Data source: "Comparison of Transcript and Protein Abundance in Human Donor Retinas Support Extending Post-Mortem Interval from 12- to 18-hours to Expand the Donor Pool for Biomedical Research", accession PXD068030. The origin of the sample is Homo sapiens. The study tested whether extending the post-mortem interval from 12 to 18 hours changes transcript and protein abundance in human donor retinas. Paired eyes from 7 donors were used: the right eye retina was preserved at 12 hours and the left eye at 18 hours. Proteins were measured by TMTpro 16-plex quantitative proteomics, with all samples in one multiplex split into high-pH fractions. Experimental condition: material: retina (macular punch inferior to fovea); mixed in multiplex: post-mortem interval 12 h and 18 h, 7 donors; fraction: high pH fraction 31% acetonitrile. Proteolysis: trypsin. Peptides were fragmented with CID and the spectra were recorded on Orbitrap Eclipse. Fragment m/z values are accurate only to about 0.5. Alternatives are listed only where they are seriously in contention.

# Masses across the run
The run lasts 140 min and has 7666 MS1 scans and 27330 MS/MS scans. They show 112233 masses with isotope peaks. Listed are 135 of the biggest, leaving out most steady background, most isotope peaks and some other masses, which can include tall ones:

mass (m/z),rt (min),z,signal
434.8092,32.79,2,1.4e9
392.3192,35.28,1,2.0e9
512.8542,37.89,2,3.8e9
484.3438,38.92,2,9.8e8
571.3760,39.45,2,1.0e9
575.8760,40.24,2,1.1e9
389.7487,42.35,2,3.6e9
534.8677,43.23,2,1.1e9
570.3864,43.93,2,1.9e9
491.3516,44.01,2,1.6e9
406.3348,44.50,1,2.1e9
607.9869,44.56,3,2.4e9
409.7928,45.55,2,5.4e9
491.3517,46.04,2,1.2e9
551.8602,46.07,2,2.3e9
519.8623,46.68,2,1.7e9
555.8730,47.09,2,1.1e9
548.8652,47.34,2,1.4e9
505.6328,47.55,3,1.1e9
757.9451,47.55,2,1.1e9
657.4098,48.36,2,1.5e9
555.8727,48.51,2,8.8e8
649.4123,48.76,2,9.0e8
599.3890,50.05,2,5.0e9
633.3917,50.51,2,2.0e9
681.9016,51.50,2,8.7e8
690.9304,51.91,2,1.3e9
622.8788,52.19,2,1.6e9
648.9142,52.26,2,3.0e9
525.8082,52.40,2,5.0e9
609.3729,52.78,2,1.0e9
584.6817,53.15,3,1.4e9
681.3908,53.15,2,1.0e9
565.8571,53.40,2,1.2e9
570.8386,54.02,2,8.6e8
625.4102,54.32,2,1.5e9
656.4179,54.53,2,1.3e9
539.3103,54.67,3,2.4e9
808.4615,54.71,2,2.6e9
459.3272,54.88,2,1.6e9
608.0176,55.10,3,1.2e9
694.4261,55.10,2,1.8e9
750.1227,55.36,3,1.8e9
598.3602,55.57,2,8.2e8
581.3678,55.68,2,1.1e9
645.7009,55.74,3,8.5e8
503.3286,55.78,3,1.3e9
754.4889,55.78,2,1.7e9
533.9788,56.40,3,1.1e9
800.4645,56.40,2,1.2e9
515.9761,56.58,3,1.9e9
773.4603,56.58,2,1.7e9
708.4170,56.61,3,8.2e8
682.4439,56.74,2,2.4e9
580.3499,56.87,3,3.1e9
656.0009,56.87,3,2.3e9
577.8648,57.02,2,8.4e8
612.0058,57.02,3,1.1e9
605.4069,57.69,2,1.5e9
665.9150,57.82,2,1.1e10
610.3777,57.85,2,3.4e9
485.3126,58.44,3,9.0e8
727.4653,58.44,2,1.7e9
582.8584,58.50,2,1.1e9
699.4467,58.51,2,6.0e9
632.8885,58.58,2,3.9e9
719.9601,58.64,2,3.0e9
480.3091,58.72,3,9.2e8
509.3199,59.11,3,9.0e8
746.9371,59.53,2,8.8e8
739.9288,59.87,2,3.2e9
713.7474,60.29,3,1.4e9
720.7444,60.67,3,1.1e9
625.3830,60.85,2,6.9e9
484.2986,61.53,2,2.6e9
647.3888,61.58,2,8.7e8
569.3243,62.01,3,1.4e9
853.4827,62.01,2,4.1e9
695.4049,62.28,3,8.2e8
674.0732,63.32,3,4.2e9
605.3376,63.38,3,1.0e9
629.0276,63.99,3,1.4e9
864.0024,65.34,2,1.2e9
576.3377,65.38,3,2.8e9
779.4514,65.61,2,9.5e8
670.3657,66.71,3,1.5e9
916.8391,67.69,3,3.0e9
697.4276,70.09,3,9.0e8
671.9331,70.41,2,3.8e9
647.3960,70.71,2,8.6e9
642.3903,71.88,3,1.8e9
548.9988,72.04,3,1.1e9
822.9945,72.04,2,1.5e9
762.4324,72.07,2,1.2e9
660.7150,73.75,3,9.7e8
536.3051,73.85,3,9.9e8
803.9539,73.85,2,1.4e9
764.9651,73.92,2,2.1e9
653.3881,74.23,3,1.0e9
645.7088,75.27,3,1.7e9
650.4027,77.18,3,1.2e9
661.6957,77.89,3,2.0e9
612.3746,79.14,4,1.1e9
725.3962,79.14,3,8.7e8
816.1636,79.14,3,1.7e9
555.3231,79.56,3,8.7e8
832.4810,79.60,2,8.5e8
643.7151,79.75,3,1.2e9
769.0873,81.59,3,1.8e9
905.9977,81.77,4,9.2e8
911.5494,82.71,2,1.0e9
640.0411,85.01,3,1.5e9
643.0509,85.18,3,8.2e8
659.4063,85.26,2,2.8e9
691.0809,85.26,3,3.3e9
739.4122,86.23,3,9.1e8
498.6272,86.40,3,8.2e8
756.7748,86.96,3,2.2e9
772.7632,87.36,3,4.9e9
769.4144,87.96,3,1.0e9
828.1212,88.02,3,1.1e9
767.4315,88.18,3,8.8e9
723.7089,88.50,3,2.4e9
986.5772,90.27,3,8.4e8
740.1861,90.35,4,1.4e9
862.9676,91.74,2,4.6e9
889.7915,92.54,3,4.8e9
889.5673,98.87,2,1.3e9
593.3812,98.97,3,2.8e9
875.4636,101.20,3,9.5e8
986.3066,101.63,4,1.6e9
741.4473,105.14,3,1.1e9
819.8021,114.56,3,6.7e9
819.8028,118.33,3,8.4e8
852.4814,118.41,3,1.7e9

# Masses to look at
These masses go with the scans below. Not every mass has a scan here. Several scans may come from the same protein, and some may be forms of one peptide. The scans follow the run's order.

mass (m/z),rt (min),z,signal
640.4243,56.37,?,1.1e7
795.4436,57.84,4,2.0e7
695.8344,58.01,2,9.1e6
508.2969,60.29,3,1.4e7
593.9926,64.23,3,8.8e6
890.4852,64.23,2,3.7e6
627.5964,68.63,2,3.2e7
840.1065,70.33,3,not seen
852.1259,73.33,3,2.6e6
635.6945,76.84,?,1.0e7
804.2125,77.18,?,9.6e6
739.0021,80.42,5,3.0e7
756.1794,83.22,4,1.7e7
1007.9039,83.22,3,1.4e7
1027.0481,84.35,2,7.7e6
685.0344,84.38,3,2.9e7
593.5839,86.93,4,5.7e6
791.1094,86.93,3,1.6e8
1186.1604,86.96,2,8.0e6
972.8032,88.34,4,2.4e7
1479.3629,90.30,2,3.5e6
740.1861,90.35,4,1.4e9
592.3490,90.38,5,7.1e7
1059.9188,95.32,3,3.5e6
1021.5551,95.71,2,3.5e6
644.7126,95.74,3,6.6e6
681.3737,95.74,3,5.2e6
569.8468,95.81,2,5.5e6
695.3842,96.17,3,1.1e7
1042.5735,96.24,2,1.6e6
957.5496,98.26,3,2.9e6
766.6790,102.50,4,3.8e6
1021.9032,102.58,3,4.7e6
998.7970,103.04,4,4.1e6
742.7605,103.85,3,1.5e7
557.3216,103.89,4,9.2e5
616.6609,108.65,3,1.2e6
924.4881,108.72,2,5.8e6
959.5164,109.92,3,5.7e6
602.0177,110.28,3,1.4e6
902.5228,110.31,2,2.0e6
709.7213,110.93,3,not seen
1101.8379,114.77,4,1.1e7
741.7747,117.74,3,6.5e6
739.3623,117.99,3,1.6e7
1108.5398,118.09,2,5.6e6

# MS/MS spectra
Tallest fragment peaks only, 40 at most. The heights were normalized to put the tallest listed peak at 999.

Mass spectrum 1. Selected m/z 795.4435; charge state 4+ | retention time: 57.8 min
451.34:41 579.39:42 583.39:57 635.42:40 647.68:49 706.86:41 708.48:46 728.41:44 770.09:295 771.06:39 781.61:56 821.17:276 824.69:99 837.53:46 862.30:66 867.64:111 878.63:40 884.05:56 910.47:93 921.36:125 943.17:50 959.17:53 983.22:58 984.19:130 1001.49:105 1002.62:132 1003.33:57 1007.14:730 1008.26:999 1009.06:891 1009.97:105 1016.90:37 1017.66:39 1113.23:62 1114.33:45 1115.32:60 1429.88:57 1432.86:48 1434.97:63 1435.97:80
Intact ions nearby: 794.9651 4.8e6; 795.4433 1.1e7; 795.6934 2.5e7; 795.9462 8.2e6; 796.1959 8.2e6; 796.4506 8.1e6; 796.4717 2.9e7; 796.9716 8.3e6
Ion assignments: {"y1 +K[+304.2071]": 451.34, "y2 +Q": 579.39, "y3 +E": 708.48, "y4 +E": 837.53, "y5 2+ +K[+304.2071]": 635.42, "y6 2+ +W": 728.41, "y8 2+ +GQ": 821.17, "y9 2+ +D": 878.63, "y10 2+ +E": 943.17, "y11 2+ +E": 1007.14, "y14 3+ +WK[+304.2071]E": 921.36, "b4 2+": 583.39, "b7 2+ +EED": 770.09, "b12 3+": 824.69, "b13 3+ +E": 867.64, "b14 3+ +Q": 910.47}
Best candidate: [+304.2071]-LWK[+304.2071]EEEDGQWK[+304.2071]EEQK[+304.2071], 99%
Protein: Protein SEC13 homolog (SEC13, P55735)

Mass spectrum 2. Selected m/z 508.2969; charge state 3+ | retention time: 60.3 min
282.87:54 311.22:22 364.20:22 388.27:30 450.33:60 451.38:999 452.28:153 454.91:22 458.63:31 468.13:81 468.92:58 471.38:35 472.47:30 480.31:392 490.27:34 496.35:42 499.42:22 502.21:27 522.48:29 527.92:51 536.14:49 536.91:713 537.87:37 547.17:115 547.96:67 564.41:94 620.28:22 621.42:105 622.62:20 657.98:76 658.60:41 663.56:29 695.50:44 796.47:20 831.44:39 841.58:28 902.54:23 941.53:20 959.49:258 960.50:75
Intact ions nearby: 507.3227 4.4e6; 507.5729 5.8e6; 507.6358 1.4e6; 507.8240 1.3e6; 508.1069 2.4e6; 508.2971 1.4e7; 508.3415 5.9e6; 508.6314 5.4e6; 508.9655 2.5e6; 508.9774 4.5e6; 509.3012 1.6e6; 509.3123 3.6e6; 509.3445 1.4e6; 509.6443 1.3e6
Ion assignments: {"y1 +K[+304.2071]": 451.38, "y2 +L": 564.41, "y3 +G": 621.42, "y3 2+": 311.22, "y6 2+ +TDA": 454.91, "b1 +[+304.2071]-Y": 468.13, "b4 +FTD": 831.44, "b5 +A": 902.54, "b6 +G": 959.49, "b6 2+": 480.31, "b7 2+ +L": 536.91, "b6-H2O 2+": 471.38, "y1 isotope": 452.28, "y3 isotope": 622.62, "b6 isotope": 960.50}
Best candidate: [+304.2071]-YFTDAGLK[+304.2071], 99%
Protein: eIF5-mimic protein 1 (BZW2, Q9Y6E2)

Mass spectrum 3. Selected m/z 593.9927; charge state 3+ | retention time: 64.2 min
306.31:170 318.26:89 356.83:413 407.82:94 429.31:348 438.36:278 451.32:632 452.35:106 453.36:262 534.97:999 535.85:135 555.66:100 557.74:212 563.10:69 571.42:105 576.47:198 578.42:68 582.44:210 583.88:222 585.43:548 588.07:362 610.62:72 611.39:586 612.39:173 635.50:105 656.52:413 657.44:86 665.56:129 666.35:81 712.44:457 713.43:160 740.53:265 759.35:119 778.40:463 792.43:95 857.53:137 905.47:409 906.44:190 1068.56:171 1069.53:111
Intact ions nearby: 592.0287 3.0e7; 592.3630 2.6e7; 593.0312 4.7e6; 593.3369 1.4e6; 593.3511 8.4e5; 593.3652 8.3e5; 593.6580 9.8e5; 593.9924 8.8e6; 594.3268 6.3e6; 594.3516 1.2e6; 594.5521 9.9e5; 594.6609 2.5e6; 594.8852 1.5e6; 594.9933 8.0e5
Ion assignments: {"y1 +K[+304.2071]": 451.32, "y2 +C[+57.0215]": 611.39, "y2 2+": 306.31, "y3 +T": 712.44, "y3 2+": 356.83, "y4 2+ +Y": 438.36, "b4": 792.43, "b5 +L": 905.47, "b5 2+": 453.36, "b6 +Y": 1068.56, "b6 2+": 534.97, "b7 2+ +T": 585.43, "b8 2+ +C[+57.0215]": 665.56, "b7-H2O 2+": 576.47, "b8-H2O 2+": 656.52, "precursor-H2O 3+": 588.07, "y1 isotope": 452.35, "y2 isotope": 612.39, "y3 isotope": 713.43, "b5 isotope": 906.44, "b6 isotope": 1069.53}
Best candidate: [+304.2071]-VIDC[+57.0215]LYTC[+57.0215]K[+304.2071], 99%
Protein: Calsyntenin-1 (CLSTN1, O94985)

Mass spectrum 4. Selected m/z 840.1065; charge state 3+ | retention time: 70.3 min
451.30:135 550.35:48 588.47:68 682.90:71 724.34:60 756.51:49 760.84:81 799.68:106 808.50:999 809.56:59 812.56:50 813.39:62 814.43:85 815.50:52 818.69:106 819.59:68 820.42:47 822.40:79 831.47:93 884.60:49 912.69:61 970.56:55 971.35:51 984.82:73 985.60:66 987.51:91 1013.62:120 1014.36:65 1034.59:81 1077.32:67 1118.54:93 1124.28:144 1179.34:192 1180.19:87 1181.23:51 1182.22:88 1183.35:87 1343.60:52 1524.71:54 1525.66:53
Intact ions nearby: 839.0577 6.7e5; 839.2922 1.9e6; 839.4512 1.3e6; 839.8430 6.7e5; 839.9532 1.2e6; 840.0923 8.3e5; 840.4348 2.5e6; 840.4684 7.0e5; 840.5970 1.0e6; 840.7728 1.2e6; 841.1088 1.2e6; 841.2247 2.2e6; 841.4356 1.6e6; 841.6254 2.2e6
Ion assignments: {"y1 +K[+304.2071]": 451.30, "y2 +V": 550.35, "y7 2+": 588.47, "b4": 814.43, "b8": 1343.60, "b13 2+": 984.82, "b4 isotope": 815.50}
Best candidate: [+304.2071]-FAQYLQQC[+57.0215]PFEDHVK[+304.2071], 70%
Protein: Albumin (ALB, P02768), if the peptide is right

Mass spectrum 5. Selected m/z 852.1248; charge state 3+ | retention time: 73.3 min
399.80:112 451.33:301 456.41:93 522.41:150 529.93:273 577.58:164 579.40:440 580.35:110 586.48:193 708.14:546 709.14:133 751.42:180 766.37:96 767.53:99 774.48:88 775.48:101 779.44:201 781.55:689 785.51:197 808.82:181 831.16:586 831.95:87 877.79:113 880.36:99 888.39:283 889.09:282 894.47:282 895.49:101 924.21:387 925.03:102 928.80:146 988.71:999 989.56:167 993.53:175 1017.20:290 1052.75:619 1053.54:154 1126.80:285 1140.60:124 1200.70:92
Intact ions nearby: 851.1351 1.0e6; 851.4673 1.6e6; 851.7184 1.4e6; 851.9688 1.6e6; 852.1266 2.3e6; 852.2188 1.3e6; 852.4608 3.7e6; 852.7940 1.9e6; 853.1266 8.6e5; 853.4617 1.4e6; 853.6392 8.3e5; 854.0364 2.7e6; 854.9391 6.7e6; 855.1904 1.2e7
Ion assignments: {"y1 +K[+304.2071]": 451.33, "y2 +A": 522.41, "y3 +G": 579.40, "y5 +AE": 779.44, "y6 +D": 894.47, "y7 +V": 993.53, "y8 +F": 1140.60, "b4 2+": 399.80, "b5 2+ +L": 456.41, "b6 2+ +F": 529.93, "b7 2+ +I": 586.48, "b10 2+ +GGE": 708.14, "b11 2+ +F": 781.55, "b12 2+ +V": 831.16, "b13 2+ +D": 888.39, "b14 2+ +A": 924.21, "b15 2+ +E": 988.71, "b16 2+ +G": 1017.20, "b17 2+ +A": 1052.75, "a8": 1200.70, "y3 isotope": 580.35, "y6 isotope": 895.49}
Best candidate: [+304.2071]-MPHQLFIGGEFVDAEGAK[+304.2071], 99%
Protein: Cytosolic 10-formyltetrahydrofolate dehydrogenase (ALDH1L1, O75891)

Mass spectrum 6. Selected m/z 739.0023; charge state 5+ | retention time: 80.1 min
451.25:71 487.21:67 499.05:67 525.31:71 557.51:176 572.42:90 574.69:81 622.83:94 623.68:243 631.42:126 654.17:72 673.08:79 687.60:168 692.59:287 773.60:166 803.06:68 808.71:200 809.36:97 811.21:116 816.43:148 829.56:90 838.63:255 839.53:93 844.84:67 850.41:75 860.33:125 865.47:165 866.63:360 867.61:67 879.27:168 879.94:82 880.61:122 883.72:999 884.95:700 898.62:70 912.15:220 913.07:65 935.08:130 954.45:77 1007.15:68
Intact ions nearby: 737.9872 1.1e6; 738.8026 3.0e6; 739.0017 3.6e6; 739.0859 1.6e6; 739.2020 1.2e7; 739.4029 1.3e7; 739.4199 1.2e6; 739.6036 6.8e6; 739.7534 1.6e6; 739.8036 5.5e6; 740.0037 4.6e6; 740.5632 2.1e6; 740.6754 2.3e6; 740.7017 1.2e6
Ion assignments: {"y1 +K[+304.2071]": 451.25, "y2 +K[+304.2071]": 883.72, "y3 2+ +L": 499.05, "y4 2+ +F": 572.42, "y6 2+ +ET": 687.60, "y10 2+": 935.08, "y16 3+": 860.33, "y17 3+ +D": 898.62, "y20 3+ +PEV": 1007.15, "b7 2+": 557.51, "b11 2+": 803.06, "b12 2+ +A": 838.63, "b13 2+ +F": 912.15, "b15 3+ +HD": 692.59, "b17 3+ +NE": 773.60, "b12-H2O 2+": 829.56, "y9 2+ or y2-NH3": 866.63}
Best candidate: [+304.2071]-LVRPEVDVMC[+57.0215]TAFHDNEETFLK[+304.2071]K[+304.2071], 99%
Protein: Albumin (ALB, P02768)

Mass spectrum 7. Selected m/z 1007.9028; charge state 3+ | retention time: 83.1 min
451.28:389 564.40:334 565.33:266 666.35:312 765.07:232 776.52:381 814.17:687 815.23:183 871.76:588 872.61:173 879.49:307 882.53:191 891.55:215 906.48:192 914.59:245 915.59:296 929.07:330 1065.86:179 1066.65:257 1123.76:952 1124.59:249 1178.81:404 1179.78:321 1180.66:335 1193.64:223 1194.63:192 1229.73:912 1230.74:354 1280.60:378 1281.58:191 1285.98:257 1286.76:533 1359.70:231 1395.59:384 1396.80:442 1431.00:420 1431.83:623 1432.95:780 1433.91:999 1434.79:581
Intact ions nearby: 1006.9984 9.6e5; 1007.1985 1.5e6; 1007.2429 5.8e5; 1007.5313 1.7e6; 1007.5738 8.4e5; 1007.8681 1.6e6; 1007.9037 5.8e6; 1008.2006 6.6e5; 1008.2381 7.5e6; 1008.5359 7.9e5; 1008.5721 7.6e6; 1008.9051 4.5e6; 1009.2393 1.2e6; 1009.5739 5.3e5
Ion assignments: {"y1 +K[+304.2071]": 451.28, "y2 +I": 564.40, "y4 +LV": 776.52, "y5 +D": 891.55, "y9 2+": 814.17, "y10 2+ +D": 871.76, "y11 2+ +D": 929.07, "y16 2+": 1178.81, "b3 +[+304.2071]-PYT": 666.35, "b9": 1280.60, "b10 +D": 1395.59, "b11 2+ +K[+304.2071]": 914.59, "b14 2+ +GFV": 1065.86, "b15 2+ +D": 1123.76, "b18 2+ +LVI": 1285.98, "b9 isotope": 1281.58}
Best candidate: [+304.2071]-PYTPISSDDDK[+304.2071]GFVDLVIK[+304.2071], 99%
Protein: NADH-cytochrome b5 reductase 3 (CYB5R3, P00387)

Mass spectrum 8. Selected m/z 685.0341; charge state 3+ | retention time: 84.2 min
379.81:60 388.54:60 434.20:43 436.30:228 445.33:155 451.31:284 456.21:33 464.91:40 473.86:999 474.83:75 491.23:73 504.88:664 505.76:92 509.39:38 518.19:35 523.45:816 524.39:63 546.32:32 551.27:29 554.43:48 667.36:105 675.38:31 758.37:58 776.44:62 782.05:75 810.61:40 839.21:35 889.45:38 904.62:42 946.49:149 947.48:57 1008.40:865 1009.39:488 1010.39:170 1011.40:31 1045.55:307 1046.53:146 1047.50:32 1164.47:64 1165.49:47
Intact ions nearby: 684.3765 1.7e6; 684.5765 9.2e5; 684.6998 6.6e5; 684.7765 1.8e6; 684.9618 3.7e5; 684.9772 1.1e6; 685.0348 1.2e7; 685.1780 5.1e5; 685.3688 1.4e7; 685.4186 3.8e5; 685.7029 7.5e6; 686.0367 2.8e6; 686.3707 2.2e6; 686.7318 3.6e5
Ion assignments: {"y4": 434.20, "y5 +G": 491.23, "y8 2+ +C[+57.0215]FL": 456.21, "y9 +P": 1008.40, "y9 2+": 504.88, "y10 2+ +V": 554.43, "y11 +G": 1164.47, "b3 +[+304.2071]-AAV": 546.32, "b4 +E": 675.38, "b5 +T": 776.44, "b6 +L": 889.45, "b6 2+": 445.33, "b7 +G": 946.49, "b7 2+": 473.86, "b8 +V": 1045.55, "b8 2+": 523.45, "b12 2+": 782.05, "b13 2+ +G": 810.61, "b15 2+ +GM": 904.62, "b5-H2O": 758.37, "b7 isotope": 947.48, "y9 isotope": 1009.39, "b8 isotope": 1046.53, "y11 isotope": 1165.49}
Best candidate: [+304.2071]-AAVETLGVPC[+57.0215]FLGGMAR, 99%
Protein: 2-hydroxyacyl-CoA lyase 2 (ILVBL, A1L0T0)

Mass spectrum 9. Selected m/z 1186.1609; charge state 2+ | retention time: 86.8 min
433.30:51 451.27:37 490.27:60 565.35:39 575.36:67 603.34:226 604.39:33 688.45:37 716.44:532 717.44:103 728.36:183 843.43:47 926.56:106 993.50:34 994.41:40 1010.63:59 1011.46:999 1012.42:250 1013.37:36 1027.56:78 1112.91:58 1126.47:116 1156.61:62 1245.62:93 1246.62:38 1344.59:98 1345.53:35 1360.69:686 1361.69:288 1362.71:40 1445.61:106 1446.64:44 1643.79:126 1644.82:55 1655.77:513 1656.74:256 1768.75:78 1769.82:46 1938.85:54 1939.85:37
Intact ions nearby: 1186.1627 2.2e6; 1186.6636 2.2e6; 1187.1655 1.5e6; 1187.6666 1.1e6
Ion assignments: {"y1 +K[+304.2071]": 451.27, "y2 +N": 565.35, "y3 +Y": 728.36, "y4 +D": 843.43, "y6 +PA": 1011.46, "y7 +D": 1126.47, "y9 +FA": 1344.59, "y10 +T": 1445.61, "y12 +PL": 1655.77, "y13 +L": 1768.75, "y15 +GL": 1938.85, "b2 +[+304.2071]-QG": 490.27, "b3 +L": 603.34, "b4 +L": 716.44, "b6 +PL": 926.56, "b7 +T": 1027.56, "b9 +FA": 1245.62, "b10 +D": 1360.69, "b13 +PAD": 1643.79, "y6-H2O": 993.50, "y6-NH3": 994.41, "b7-NH3": 1010.63, "b8-H2O": 1156.61, "a3": 575.36, "a4": 688.45, "b3 isotope": 604.39, "b4 isotope": 717.44, "y6 isotope": 1012.42, "b9 isotope": 1246.62, "y9 isotope": 1345.53, "b10 isotope": 1361.69, "y10 isotope": 1446.64, "b13 isotope": 1644.82, "y12 isotope": 1656.74, "y13 isotope": 1769.82, "y15 isotope": 1939.85}
Best candidate: [+304.2071]-QGLLPLTFADPADYNK[+304.2071], 99%
Protein: Aconitate hydratase, mitochondrial (ACO2, Q99798)

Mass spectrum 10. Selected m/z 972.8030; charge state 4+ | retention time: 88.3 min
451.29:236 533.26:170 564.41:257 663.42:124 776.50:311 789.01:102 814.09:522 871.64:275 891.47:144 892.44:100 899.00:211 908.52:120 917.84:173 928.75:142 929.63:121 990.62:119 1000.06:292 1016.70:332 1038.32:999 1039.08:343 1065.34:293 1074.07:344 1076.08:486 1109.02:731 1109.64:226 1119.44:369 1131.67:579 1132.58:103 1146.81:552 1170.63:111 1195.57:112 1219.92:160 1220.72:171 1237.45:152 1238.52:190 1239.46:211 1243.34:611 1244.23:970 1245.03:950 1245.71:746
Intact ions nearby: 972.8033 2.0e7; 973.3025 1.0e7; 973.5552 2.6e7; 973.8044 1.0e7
Against scan 7, this peptide measures about 866.50 Da heavier. Shared peaks include scan 7's y1, y2, y4 and y5.
Ion assignments: {"y1 +K[+304.2071]": 451.29, "y2 +I": 564.41, "y3 +V": 663.42, "y4 +L": 776.50, "y5 +D": 891.47, "y6 +V": 990.62, "y25 3+": 1119.44, "b2 +[+304.2071]-ID": 533.26, "b16 2+": 1016.70, "b18 2+ +DD": 1131.67, "b19 3+ +K[+304.2071]": 899.00, "b22 3+ +GFV": 1000.06, "b23 3+ +D": 1038.32, "b24 3+ +L": 1076.08, "b25 3+ +V": 1109.02, "b26 3+ +I": 1146.81, "y9 2+ or y17-H2O 3+": 814.09, "b17 2+ or y14 2+": 1074.07, "y5 isotope": 892.44}
Best candidate: [+304.2071]-IDGNLVVRPYTPISSDDDK[+304.2071]GFVDLVIK[+304.2071], 99%
Protein: NADH-cytochrome b5 reductase 3 (CYB5R3, P00387)

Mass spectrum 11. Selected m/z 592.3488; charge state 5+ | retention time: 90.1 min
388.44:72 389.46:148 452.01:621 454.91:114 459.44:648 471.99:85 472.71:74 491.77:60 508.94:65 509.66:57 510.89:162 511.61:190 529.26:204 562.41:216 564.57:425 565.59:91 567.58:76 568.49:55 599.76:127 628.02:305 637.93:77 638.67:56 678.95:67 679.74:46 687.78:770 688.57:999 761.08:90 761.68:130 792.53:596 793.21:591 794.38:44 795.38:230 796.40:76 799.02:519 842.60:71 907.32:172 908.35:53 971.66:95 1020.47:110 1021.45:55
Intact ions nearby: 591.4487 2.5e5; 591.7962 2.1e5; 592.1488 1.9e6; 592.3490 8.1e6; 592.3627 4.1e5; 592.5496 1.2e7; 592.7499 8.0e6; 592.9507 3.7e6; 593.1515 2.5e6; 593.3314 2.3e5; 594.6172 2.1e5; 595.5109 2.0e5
Ion assignments: {"y2 +IK[+304.2071]": 564.57, "y6 2+": 508.94, "y8 2+ +EE": 637.93, "y11 2+ +PLV": 792.53, "b4": 795.38, "b5 2+ +F": 471.99, "b8 2+ +K[+304.2071]PL": 793.21, "b9 2+ +V": 842.60, "b10 2+ +E": 907.32, "b11 2+ +E": 971.66, "b12 2+ +P": 1020.47, "y9 2+ or b6 2+": 687.78, "y2 isotope": 565.59, "b4 isotope": 796.40}
Best candidate: [+304.2071]-VFDEFK[+304.2071]PLVEEPQNLIK[+304.2071], 98%
Protein: Albumin (ALB, P02768)

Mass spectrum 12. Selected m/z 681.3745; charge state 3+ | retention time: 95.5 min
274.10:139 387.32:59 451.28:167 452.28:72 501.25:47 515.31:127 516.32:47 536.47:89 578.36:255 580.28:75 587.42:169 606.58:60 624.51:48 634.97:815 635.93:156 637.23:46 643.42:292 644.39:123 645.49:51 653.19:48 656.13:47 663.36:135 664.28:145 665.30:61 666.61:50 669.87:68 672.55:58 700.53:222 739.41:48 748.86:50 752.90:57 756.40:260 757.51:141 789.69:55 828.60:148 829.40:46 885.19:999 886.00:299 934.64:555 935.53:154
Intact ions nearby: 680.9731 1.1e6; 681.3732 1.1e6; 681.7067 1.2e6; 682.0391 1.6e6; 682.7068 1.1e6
Ion assignments: {"y2 +VR": 274.10, "y3 +L": 387.32, "y4 +Q": 515.31, "y5 +Q": 643.42, "y6 +L": 756.40, "b1 +[+304.2071]-F": 452.28, "b7 2+": 587.42, "b9 2+ +LL": 700.53, "b11 2+ +QQ": 828.60, "b12 2+ +L": 885.19, "b13 2+ +V": 934.64, "y6-NH3": 739.41, "b7-H2O 2+": 578.36, "b8-H2O 2+": 634.97, "y4 isotope": 516.32, "y5 isotope": 644.39, "y6 isotope": 757.51}
Best candidate: [+304.2071]-FPYC[+57.0215]EATLLQQLVR, 90%
Protein: Ankyrin repeat and MYND domain-containing protein 2 (ANKMY2, Q8IV38)

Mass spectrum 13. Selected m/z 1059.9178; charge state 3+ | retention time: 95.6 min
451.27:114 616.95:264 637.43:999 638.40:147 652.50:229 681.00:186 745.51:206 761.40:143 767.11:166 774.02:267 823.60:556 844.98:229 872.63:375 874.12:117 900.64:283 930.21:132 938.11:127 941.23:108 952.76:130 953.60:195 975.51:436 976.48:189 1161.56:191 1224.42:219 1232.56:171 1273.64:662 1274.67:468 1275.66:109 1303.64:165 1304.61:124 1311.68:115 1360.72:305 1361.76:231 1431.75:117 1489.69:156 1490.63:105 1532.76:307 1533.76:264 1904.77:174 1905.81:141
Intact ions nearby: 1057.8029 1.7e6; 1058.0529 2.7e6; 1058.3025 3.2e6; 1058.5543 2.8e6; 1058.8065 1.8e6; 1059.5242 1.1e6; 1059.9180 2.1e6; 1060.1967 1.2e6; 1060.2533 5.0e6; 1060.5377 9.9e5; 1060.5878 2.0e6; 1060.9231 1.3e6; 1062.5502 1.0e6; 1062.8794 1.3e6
Ion assignments: {"y1 +K[+304.2071]": 451.27, "y8": 1273.64, "y9 +S": 1360.72, "y9 2+": 681.00, "y10 +A": 1431.75, "y11 +T": 1532.76, "y11 2+": 767.11, "y13 2+ +GV": 844.98, "y15 2+ +N[+0.9840]A": 938.11, "b5": 761.40, "b7 +TI": 975.51, "b8 +W": 1161.56, "b9 +A": 1232.56, "b9 2+": 616.95, "b10 +A": 1303.64, "b10 2+": 652.50, "b12 +N[+0.9840]A": 1489.69, "b12 2+": 745.51, "b13 2+ +G": 774.02, "b14 2+ +V": 823.60, "b15 2+ +T": 874.12, "b17 2+ +AS": 952.76, "b16-H2O 2+": 900.64, "y2 or y8 2+": 637.43, "b7 isotope": 976.48, "y8 isotope": 1274.67, "b10 isotope": 1304.61, "y9 isotope": 1361.76, "b12 isotope": 1490.63, "y11 isotope": 1533.76}
Best candidate: [+304.2071]-AGQTVTIWAAN[+0.9840]AGVTASPPTDLIWK[+304.2071], 98%
Protein: Lamin-B1 (LMNB1, P20700)

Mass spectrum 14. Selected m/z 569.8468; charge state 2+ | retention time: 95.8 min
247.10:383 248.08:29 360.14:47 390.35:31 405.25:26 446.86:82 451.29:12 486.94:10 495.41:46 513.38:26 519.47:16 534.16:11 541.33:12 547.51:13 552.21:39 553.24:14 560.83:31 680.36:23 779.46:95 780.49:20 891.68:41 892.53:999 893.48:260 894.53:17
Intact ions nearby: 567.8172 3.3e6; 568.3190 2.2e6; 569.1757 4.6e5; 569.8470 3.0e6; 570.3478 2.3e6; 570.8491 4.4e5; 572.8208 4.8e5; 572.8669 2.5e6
Ion assignments: {"y2 +PM": 247.10, "y3 +L": 360.14, "b3 +[+304.2071]-VIY": 680.36, "b4 +V": 779.46, "b5 +L": 892.53, "precursor-H2O 2+": 560.83, "b4 isotope": 780.49, "b5 isotope": 893.48}
Best candidate: [+304.2071]-VIYVLPM, 95%
Protein: Leucine--tRNA ligase, cytoplasmic (LARS1, Q9P2J5)

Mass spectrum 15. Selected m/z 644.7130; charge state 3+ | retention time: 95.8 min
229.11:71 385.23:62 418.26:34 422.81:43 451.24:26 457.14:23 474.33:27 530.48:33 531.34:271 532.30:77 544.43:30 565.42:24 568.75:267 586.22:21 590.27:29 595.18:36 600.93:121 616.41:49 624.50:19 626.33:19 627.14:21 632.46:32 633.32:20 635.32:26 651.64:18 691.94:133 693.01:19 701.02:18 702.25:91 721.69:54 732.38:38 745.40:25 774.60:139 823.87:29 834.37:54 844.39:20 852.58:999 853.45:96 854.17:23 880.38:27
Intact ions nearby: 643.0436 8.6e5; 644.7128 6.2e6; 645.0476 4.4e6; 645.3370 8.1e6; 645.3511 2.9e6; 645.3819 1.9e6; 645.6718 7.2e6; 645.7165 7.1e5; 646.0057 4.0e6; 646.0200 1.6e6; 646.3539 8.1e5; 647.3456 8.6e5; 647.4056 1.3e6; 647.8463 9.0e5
Ion assignments: {"y2 +PL": 229.11, "y3 +R": 385.23, "y6 +SLF": 732.38, "b5": 745.40, "b6 +V": 844.39, "b8 2+ +DQ": 544.43, "b9 2+ +L": 600.93, "b12 2+ +SLF": 774.60, "b13 2+ +R": 852.58, "b11-H2O 2+": 691.94}
Best candidate: [+304.2071]-GALQAVDQLSLFRPL, 99%
Protein: 2-hydroxyacyl-CoA lyase 2 (ILVBL, A1L0T0)

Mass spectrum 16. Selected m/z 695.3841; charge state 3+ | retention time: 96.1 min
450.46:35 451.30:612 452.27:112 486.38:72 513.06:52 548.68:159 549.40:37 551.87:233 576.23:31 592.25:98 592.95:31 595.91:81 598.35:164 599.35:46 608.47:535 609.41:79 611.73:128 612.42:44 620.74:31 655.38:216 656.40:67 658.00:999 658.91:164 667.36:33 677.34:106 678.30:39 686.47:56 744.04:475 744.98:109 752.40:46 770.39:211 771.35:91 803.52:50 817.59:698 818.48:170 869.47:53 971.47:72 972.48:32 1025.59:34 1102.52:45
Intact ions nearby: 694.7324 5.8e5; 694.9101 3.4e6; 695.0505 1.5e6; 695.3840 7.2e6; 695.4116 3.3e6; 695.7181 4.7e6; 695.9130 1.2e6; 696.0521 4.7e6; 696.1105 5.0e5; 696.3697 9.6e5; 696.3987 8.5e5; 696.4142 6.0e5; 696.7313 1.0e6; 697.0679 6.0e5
Ion assignments: {"y1 +K[+304.2071]": 451.30, "y2 +F": 598.35, "y3 +G": 655.38, "y4 +D": 770.39, "y5 +V": 869.47, "b6": 971.47, "b6 2+": 486.38, "b7 +M": 1102.52, "b7 2+": 551.87, "b8 2+ +L": 608.47, "b9 2+ +V": 658.00, "b11 2+ +DG": 744.04, "b12 2+ +F": 817.59, "y4-H2O": 752.40, "y1 isotope": 452.27, "y3 isotope": 656.40, "y4 isotope": 771.35, "b6 isotope": 972.48}
Best candidate: [+304.2071]-GFYEGIMLVDGFK[+304.2071], 99%
Protein: Leucine--tRNA ligase, cytoplasmic (LARS1, Q9P2J5)

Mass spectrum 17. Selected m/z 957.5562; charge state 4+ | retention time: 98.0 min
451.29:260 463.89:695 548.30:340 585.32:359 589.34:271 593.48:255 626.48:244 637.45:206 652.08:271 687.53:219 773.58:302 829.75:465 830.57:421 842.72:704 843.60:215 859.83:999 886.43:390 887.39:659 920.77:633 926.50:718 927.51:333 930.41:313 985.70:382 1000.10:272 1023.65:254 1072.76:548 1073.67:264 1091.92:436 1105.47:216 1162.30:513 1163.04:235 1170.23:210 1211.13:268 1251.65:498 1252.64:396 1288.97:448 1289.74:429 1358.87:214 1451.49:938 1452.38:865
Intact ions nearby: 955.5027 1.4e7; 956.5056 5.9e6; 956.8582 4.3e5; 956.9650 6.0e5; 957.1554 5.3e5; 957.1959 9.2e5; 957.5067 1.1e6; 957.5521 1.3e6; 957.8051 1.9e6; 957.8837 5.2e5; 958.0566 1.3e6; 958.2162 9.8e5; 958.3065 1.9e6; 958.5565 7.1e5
Ion assignments: {"y1 +K[+304.2071]": 451.29, "y6": 926.50, "y6 2+": 463.89, "y9 +PDL": 1251.65, "y9 2+": 626.48, "y12 2+ +GVK[+304.2071]": 920.77, "y17 2+": 1170.23, "b10 2+": 652.08, "b11 2+ +A": 687.53, "b19 2+": 1072.76, "b20 2+ +K[+304.2071]": 1288.97, "b23 2+ +PDL": 1451.49, "b17-H2O 2+": 985.70, "a3": 589.34, "b14 2+ or y5": 829.75, "y19 3+ or y10 2+": 842.72, "y6 isotope": 927.51, "y9 isotope": 1252.64}
Best candidate: [+304.2071]-LQAAATLTEVAN[+0.9840]GIESLGVK[+304.2071]PDLPPPPSK[+304.2071], 75%
Protein: Host cell factor 1 (HCFC1, P51610), if the peptide is right

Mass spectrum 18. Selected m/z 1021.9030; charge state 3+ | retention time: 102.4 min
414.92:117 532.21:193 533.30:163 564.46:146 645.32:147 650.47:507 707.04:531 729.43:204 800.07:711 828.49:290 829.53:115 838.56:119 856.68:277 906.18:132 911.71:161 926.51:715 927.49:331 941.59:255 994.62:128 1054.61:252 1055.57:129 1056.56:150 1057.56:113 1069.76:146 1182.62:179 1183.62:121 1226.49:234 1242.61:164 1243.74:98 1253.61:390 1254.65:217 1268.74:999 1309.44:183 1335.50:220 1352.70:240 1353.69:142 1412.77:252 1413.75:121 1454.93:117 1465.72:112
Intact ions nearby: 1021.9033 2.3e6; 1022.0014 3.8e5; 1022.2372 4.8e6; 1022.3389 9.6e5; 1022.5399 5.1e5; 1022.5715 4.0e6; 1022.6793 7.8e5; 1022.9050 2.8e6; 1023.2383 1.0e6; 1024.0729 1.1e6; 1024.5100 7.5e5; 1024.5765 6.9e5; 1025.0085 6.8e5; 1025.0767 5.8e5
Ion assignments: {"y4": 532.21, "y5 +I": 645.32, "y8 +PAL": 926.51, "y9 +Q": 1054.61, "y10 +Q": 1182.62, "y11 +A": 1253.61, "y12 +V": 1352.70, "y13 +L": 1465.72, "y16 2+ +GLW": 911.71, "b4": 729.43, "b5 +V": 828.49, "b6 +I": 941.59, "b7 +D": 1056.56, "b8 2+ +A": 564.46, "b9 +D": 1242.61, "b10 2+ +G": 650.47, "b11 +L": 1412.77, "b11 2+": 707.04, "b12 2+ +W": 800.07, "b13 2+ +L": 856.68, "b14 2+ +V": 906.18, "b17 2+ +AQQ": 1069.76, "b22 2+": 1335.50, "y8 isotope": 927.49, "y9 isotope": 1055.57, "b7 isotope": 1057.56, "y10 isotope": 1183.62, "b9 isotope": 1243.74, "y11 isotope": 1254.65, "y12 isotope": 1353.69, "b11 isotope": 1413.75}
Best candidate: [+304.2071]-DIPVVIDADGLWLVAQQPALIHGYR, 99%
Protein: ATP-dependent (S)-NAD(P)H-hydrate dehydratase (NAXD, Q8IW45)

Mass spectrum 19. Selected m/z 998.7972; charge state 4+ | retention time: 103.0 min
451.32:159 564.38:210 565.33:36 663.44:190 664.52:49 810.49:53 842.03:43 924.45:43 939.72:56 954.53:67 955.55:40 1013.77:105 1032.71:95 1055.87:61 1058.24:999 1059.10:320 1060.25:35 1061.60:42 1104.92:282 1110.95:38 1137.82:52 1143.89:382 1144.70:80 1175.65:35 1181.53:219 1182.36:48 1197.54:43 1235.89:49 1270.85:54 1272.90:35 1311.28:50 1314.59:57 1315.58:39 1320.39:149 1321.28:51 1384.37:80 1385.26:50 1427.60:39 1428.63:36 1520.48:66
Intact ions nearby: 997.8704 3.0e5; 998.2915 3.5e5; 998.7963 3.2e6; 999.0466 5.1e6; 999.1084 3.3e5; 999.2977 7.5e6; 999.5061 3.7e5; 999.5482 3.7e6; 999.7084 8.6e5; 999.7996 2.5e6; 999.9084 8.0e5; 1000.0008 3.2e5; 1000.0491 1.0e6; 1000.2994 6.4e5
Ion assignments: {"y1 +K[+304.2071]": 451.32, "y2 +L": 564.38, "y3 +V": 663.44, "y4 +F": 810.49, "y6 +GS": 954.53, "y15 2+": 939.72, "y25 3+": 1143.89, "b12 2+": 1058.24, "b16 2+": 1270.85, "b17 2+ +V": 1320.39, "b18 2+ +Q": 1384.37, "b17-H2O 2+": 1311.28, "y2 isotope": 565.33, "y3 isotope": 664.52, "y6 isotope": 955.55}
Best candidate: [+304.2071]-EEMLLNSDIFWK[+304.2071]PQEAVQGDVGSFVLK[+304.2071], 90%
Protein: 2-hydroxyacyl-CoA lyase 2 (ILVBL, A1L0T0)

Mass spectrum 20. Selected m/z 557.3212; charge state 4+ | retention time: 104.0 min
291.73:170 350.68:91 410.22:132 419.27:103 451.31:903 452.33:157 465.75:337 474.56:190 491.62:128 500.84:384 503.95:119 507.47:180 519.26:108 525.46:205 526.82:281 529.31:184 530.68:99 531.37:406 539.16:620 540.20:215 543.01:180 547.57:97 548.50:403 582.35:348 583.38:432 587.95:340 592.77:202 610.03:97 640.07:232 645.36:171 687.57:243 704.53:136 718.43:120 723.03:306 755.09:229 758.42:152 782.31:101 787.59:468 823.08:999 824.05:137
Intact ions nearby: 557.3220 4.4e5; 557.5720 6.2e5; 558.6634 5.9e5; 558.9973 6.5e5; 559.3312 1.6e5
Ion assignments: {"y1 +K[+304.2071]": 451.31, "y2 +M": 582.35, "y2 2+": 291.73, "y4 +EA": 782.31, "y7 2+ +QAA": 526.82, "y8 2+ +I": 583.38, "y9 2+ +L": 640.07, "y10 2+ +E": 704.53, "y11 2+ +T": 755.09, "b5": 718.43, "b8 2+ +TEL": 531.37, "b9 2+ +I": 587.95, "b11 2+ +QA": 687.57, "b12 2+ +A": 723.03, "b13 2+ +E": 787.59, "b14 2+ +A": 823.08, "y1 isotope": 452.33}
Best candidate: [+304.2071]-VAGSVTELIQAAEAMK[+304.2071], 99%
Protein: Talin-1 (TLN1, Q9Y490)

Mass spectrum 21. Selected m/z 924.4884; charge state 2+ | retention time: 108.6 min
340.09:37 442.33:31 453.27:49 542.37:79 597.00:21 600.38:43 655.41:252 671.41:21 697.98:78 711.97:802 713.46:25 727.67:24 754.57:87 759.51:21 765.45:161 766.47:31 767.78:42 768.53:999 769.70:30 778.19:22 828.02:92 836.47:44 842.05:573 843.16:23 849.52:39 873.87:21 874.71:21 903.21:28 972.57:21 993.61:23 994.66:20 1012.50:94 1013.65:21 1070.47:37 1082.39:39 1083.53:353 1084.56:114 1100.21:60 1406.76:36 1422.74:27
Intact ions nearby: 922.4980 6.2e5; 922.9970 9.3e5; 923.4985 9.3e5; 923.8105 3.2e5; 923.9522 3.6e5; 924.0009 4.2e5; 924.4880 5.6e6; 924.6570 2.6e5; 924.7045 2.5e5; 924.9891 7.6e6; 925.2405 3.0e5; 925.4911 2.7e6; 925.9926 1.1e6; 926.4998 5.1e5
Ion assignments: {"y6": 765.45, "y7 +A": 836.47, "y11": 1406.76, "b1 +[+304.2071]-H": 442.33, "b4 +PYF": 849.52, "b5 +Y": 1012.50, "b6 +A": 1083.53, "b8 2+ +PE": 655.41, "b9 +L": 1422.74, "b9 2+": 711.97, "b10 2+ +L": 768.53, "b11 2+ +F": 842.05, "y6 isotope": 766.47, "b5 isotope": 1013.65, "b6 isotope": 1084.56}
Best candidate: [+304.2071]-HPYFYAPELLFF, 99%
Protein: Albumin (ALB, P02768)

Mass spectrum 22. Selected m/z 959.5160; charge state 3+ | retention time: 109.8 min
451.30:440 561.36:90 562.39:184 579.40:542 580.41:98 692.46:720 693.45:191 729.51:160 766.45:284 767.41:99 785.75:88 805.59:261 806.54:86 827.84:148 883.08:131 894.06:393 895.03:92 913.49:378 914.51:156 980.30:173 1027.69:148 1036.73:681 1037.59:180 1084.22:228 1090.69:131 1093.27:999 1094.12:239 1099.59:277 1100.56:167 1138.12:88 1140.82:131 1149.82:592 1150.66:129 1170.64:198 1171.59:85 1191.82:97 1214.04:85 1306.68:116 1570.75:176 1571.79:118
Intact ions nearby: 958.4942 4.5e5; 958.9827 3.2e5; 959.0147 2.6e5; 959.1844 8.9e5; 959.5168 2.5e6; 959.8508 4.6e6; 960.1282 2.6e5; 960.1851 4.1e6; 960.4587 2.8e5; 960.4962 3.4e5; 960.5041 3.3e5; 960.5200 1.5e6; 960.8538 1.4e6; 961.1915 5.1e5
Ion assignments: {"y1 +K[+304.2071]": 451.30, "y2 +Q": 579.40, "y3 +L": 692.46, "y4 +L": 805.59, "y7 +GDL": 1090.69, "y8 +T": 1191.82, "y9 +D": 1306.68, "b5": 766.45, "b6 +F": 913.49, "b7 +W": 1099.59, "b8 +A": 1170.64, "b11 2+ +DDG": 729.51, "b12 +L": 1570.75, "b12 2+": 785.75, "b14 2+ +DT": 894.06, "b16 2+ +GD": 980.30, "b17 2+ +L": 1036.73, "b18 2+ +L": 1093.27, "b19 2+ +L": 1149.82, "b20 2+ +Q": 1214.04, "y2-H2O": 561.36, "y2-NH3": 562.39, "b17-H2O 2+": 1027.69, "b18-H2O 2+": 1084.22, "b19-H2O 2+": 1140.82, "y2 isotope": 580.41, "y3 isotope": 693.45, "b5 isotope": 767.41, "y4 isotope": 806.54, "b6 isotope": 914.51, "b7 isotope": 1100.56, "b8 isotope": 1171.59, "b12 isotope": 1571.79}
Best candidate: [+304.2071]-GGFSIFWADDGLDTGDLLLQK[+304.2071], 99%
Protein: Cytosolic 10-formyltetrahydrofolate dehydrogenase (ALDH1L1, O75891)

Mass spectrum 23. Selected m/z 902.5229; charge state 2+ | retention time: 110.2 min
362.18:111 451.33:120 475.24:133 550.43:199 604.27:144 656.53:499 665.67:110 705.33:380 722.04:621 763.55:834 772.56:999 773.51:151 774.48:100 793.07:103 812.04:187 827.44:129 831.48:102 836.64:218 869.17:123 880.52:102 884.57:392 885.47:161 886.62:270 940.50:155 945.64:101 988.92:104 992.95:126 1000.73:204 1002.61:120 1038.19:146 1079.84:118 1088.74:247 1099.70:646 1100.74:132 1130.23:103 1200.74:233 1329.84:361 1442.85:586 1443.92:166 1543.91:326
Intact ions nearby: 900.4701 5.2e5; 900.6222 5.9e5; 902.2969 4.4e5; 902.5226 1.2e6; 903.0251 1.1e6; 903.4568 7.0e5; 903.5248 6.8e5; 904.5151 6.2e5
Ion assignments: {"y3 +TQN": 362.18, "y4 +L": 475.24, "y5 +E": 604.27, "y6 +T": 705.33, "b4": 773.51, "b5 +L": 886.62, "b6 +N": 1000.73, "b7 +V": 1099.70, "b8 +T": 1200.74, "b9 +E": 1329.84, "b10 +L": 1442.85, "b11 +T": 1543.91, "b7 isotope": 1100.74, "b10 isotope": 1443.92}
Best candidate: [+304.2071]-IIELLNVTELTQN, 99%
Protein: Signal transducer and activator of transcription 1-alpha/beta (STAT1, P42224)

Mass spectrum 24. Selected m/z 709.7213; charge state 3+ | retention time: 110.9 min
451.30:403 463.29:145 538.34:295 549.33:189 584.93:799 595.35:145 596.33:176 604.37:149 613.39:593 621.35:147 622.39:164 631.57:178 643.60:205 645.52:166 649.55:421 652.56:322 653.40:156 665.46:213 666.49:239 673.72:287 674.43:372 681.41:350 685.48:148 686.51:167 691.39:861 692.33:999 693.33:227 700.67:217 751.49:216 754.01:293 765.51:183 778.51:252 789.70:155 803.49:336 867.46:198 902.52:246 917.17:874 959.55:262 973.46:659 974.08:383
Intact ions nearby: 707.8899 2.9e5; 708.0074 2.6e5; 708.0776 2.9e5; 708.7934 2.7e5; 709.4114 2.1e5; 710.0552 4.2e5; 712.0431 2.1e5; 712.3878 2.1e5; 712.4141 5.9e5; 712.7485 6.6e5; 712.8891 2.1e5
Ion assignments: {"y6": 621.35, "y7 +A": 692.33, "y9 +PL": 902.52, "y10 +G": 959.55, "b3 +[+304.2071]-VTF": 652.56, "b4 +L": 765.51, "b9 2+": 613.39, "b12 2+ +PLA": 754.01, "b13 2+ +V": 803.49, "b15 2+ +GA": 867.46, "b16 2+ +V": 917.17, "b17 2+ +I": 973.46, "y7-H2O": 674.43, "b3 isotope": 653.40, "y7 isotope": 693.33}
Best candidate: [+304.2071]-VTFLC[+57.0215]GDAGPLAVGAVIY, 90%
Protein: LanC-like protein 2 (LANCL2, Q9NS86)

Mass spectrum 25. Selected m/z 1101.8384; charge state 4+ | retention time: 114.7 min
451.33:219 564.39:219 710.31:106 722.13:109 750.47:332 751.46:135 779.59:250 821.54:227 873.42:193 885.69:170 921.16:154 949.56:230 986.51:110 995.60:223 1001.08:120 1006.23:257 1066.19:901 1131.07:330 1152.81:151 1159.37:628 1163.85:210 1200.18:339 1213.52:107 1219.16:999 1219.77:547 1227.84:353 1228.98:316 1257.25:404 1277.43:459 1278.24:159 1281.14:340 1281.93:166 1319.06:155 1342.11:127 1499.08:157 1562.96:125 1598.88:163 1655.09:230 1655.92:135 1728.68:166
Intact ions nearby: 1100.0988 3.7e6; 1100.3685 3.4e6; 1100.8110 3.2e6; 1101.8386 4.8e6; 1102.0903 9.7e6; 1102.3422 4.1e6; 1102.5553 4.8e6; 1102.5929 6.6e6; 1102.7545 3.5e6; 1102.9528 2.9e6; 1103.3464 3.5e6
Ion assignments: {"y1 +K[+304.2071]": 451.33, "y2 +L": 564.39, "y4 +GE": 750.47, "y5 +A": 821.54, "y6 +Q": 949.56, "b10 2+": 722.13, "b11 2+ +D": 779.59, "b13 2+ +PD": 885.69, "b14 2+ +A": 921.16, "b16 2+ +GI": 1006.23, "b19 2+ +DEA": 1163.85, "b20 2+ +Q": 1227.84, "b21 2+ +V": 1277.43, "b22 2+ +E": 1342.11, "b25 2+ +QDA": 1499.08, "b26 2+ +Q": 1562.96, "b29 2+ +ALF": 1728.68, "y18-H2O 2+": 1131.07, "b28 2+ or b12": 1655.09, "y4 isotope": 751.46}
Best candidate: [+304.2071]-MLVVLLQANRDPDAGIDEAQVEQDAQALFQAGELK[+304.2071], 99%
Protein: Annexin A5 (ANXA5, P08758)

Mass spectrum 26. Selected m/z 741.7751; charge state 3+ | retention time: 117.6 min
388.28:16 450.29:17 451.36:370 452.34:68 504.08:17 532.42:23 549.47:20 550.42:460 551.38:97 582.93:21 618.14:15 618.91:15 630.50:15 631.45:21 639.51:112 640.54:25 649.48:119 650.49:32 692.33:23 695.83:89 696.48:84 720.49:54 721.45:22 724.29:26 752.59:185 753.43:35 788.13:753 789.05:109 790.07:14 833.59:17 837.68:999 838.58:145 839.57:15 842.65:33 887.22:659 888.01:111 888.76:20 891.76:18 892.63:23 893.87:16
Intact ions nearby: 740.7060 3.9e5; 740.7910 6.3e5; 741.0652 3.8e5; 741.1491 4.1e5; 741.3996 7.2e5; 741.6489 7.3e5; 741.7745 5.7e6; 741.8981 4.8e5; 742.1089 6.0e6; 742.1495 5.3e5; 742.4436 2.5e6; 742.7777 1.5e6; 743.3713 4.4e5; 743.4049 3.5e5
Ion assignments: {"y1 +K[+304.2071]": 451.36, "y2 +V": 550.42, "y3 +V": 649.48, "y4 +A": 720.49, "b8 2+": 582.93, "b9 2+ +L": 639.51, "b10 2+ +L": 695.83, "b11 2+ +L": 752.59, "b12 2+ +A": 788.13, "b13 2+ +V": 837.68, "b14 2+ +V": 887.22, "y2-H2O": 532.42, "y3-H2O": 631.45, "y1 isotope": 452.34, "y2 isotope": 551.38, "y3 isotope": 650.49, "y4 isotope": 721.45}
Best candidate: [+304.2071]-ETSGN[+0.9840]LEQLLLAVVK[+304.2071], 60% / [+304.2071]-ETSGNLEQ[+0.9840]LLLAVVK[+304.2071], 20%
Protein: Annexin A5 (ANXA5, P08758), if the peptide is right

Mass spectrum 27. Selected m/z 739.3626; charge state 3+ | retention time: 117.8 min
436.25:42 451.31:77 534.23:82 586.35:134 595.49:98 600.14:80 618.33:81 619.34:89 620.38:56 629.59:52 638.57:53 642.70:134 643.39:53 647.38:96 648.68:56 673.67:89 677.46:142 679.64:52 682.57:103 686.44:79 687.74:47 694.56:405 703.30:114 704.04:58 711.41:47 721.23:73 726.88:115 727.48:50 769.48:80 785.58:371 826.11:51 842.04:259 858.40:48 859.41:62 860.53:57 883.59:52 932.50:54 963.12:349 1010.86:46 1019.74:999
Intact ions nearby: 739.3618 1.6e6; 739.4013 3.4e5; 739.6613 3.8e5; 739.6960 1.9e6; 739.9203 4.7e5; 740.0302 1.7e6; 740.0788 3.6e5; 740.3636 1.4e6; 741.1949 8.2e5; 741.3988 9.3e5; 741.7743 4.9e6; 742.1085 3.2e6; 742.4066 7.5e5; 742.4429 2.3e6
Ion assignments: {"y4": 534.23, "y5 +L": 647.38, "y8 +SVV": 932.50, "b1 +[+304.2071]-M": 436.25, "b7 2+": 586.35, "b8 2+ +L": 642.70, "b9 2+ +S": 686.44, "b11 2+ +VV": 785.58, "b12 2+ +L": 842.04, "b14 2+ +NQ": 963.12, "b15 2+ +L": 1019.74, "b9-H2O 2+": 677.46}
Best candidate: [+304.2071]-MPC[+57.0215]AEDYLSVVLNQLC[+57.0215], 90%
Protein: Albumin (ALB, P02768)

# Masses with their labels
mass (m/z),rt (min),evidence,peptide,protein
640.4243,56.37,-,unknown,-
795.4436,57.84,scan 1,[+304.2071]-LWK[+304.2071]EEEDGQWK[+304.2071]EEQK[+304.2071],SEC13
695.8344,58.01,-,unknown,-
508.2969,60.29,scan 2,[+304.2071]-YFTDAGLK[+304.2071],BZW2
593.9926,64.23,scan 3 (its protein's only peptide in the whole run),[+304.2071]-VIDC[+57.0215]LYTC[+57.0215]K[+304.2071],CLSTN1 (rests on one peptide)
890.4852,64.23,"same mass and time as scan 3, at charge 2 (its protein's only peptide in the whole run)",[+304.2071]-VIDC[+57.0215]LYTC[+57.0215]K[+304.2071],CLSTN1 (rests on one peptide)
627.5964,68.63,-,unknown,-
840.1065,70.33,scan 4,[+304.2071]-FAQYLQQC[+57.0215]PFEDHVK[+304.2071] (uncertain),"ALB, if the peptide is right"
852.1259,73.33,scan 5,[+304.2071]-MPHQLFIGGEFVDAEGAK[+304.2071],ALDH1L1
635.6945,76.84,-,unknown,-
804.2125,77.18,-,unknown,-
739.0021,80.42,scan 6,[+304.2071]-LVRPEVDVMC[+57.0215]TAFHDNEETFLK[+304.2071]K[+304.2071],ALB
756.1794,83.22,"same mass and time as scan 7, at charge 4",[+304.2071]-PYTPISSDDDK[+304.2071]GFVDLVIK[+304.2071],CYB5R3
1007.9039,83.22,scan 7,[+304.2071]-PYTPISSDDDK[+304.2071]GFVDLVIK[+304.2071],CYB5R3
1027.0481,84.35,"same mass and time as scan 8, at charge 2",[+304.2071]-AAVETLGVPC[+57.0215]FLGGMAR,ILVBL
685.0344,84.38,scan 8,[+304.2071]-AAVETLGVPC[+57.0215]FLGGMAR,ILVBL
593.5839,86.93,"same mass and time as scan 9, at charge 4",[+304.2071]-QGLLPLTFADPADYNK[+304.2071],ACO2
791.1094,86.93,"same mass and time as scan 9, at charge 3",[+304.2071]-QGLLPLTFADPADYNK[+304.2071],ACO2
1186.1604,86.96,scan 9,[+304.2071]-QGLLPLTFADPADYNK[+304.2071],ACO2
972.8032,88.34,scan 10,[+304.2071]-IDGNLVVRPYTPISSDDDK[+304.2071]GFVDLVIK[+304.2071],CYB5R3
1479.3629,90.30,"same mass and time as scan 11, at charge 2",[+304.2071]-VFDEFK[+304.2071]PLVEEPQNLIK[+304.2071],ALB
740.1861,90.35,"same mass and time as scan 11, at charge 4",[+304.2071]-VFDEFK[+304.2071]PLVEEPQNLIK[+304.2071],ALB
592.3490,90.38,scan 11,[+304.2071]-VFDEFK[+304.2071]PLVEEPQNLIK[+304.2071],ALB
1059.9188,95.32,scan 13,[+304.2071]-AGQTVTIWAAN[+0.9840]AGVTASPPTDLIWK[+304.2071],LMNB1
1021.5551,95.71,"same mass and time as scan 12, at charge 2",[+304.2071]-FPYC[+57.0215]EATLLQQLVR,ANKMY2
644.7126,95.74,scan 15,[+304.2071]-GALQAVDQLSLFRPL,ILVBL
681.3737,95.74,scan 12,[+304.2071]-FPYC[+57.0215]EATLLQQLVR,ANKMY2
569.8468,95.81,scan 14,[+304.2071]-VIYVLPM,LARS1
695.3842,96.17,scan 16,[+304.2071]-GFYEGIMLVDGFK[+304.2071],LARS1
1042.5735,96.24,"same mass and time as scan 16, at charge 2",[+304.2071]-GFYEGIMLVDGFK[+304.2071],LARS1
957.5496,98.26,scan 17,[+304.2071]-LQAAATLTEVAN[+0.9840]GIESLGVK[+304.2071]PDLPPPPSK[+304.2071] (uncertain),"HCFC1, if the peptide is right"
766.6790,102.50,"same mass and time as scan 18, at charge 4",[+304.2071]-DIPVVIDADGLWLVAQQPALIHGYR,NAXD
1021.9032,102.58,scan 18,[+304.2071]-DIPVVIDADGLWLVAQQPALIHGYR,NAXD
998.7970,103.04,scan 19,[+304.2071]-EEMLLNSDIFWK[+304.2071]PQEAVQGDVGSFVLK[+304.2071],ILVBL
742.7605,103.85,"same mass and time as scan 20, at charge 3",[+304.2071]-VAGSVTELIQAAEAMK[+304.2071],TLN1
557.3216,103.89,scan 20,[+304.2071]-VAGSVTELIQAAEAMK[+304.2071],TLN1
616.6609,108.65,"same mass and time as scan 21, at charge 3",[+304.2071]-HPYFYAPELLFF,ALB
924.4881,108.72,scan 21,[+304.2071]-HPYFYAPELLFF,ALB
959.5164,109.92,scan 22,[+304.2071]-GGFSIFWADDGLDTGDLLLQK[+304.2071],ALDH1L1
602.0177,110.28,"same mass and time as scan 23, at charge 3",[+304.2071]-IIELLNVTELTQN,STAT1
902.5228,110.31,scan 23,[+304.2071]-IIELLNVTELTQN,STAT1
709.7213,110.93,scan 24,[+304.2071]-VTFLC[+57.0215]GDAGPLAVGAVIY,LANCL2
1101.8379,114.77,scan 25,[+304.2071]-MLVVLLQANRDPDAGIDEAQVEQDAQALFQAGELK[+304.2071],ANXA5
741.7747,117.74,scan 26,[+304.2071]-ETSGN[+0.9840]LEQLLLAVVK[+304.2071] (uncertain),"ANXA5, if the peptide is right"
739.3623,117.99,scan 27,[+304.2071]-MPC[+57.0215]AEDYLSVVLNQLC[+57.0215],ALB
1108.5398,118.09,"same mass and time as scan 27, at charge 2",[+304.2071]-MPC[+57.0215]AEDYLSVVLNQLC[+57.0215],ALB

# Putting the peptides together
- Scans 5 and 22: 2 peptides of Cytosolic 10-formyltetrahydrofolate dehydrogenase (ALDH1L1, O75891). These scans cover residues 130-150 and 420-437 of its 902 residues.
- Scans 6, 11, 21 and 27: 4 peptides of Albumin (ALB, P02768). These scans cover residues 139-161, 170-181, 397-413 and 470-485 of its 609 residues. Scan 4 may belong here too.
- Scans 7 and 10: 2 peptides of NADH-cytochrome b5 reductase 3 (CYB5R3, P00387). These scans cover residues 85-111 of its 301 residues.
- Scans 8, 15 and 19: 3 peptides of 2-hydroxyacyl-CoA lyase 2 (ILVBL, A1L0T0). These scans cover residues 158-172, 306-322 and 378-404 of its 632 residues.
- Scans 14 and 16: 2 peptides of Leucine--tRNA ligase, cytoplasmic (LARS1, Q9P2J5). These scans cover residues 371-377 and 471-483 of its 1176 residues.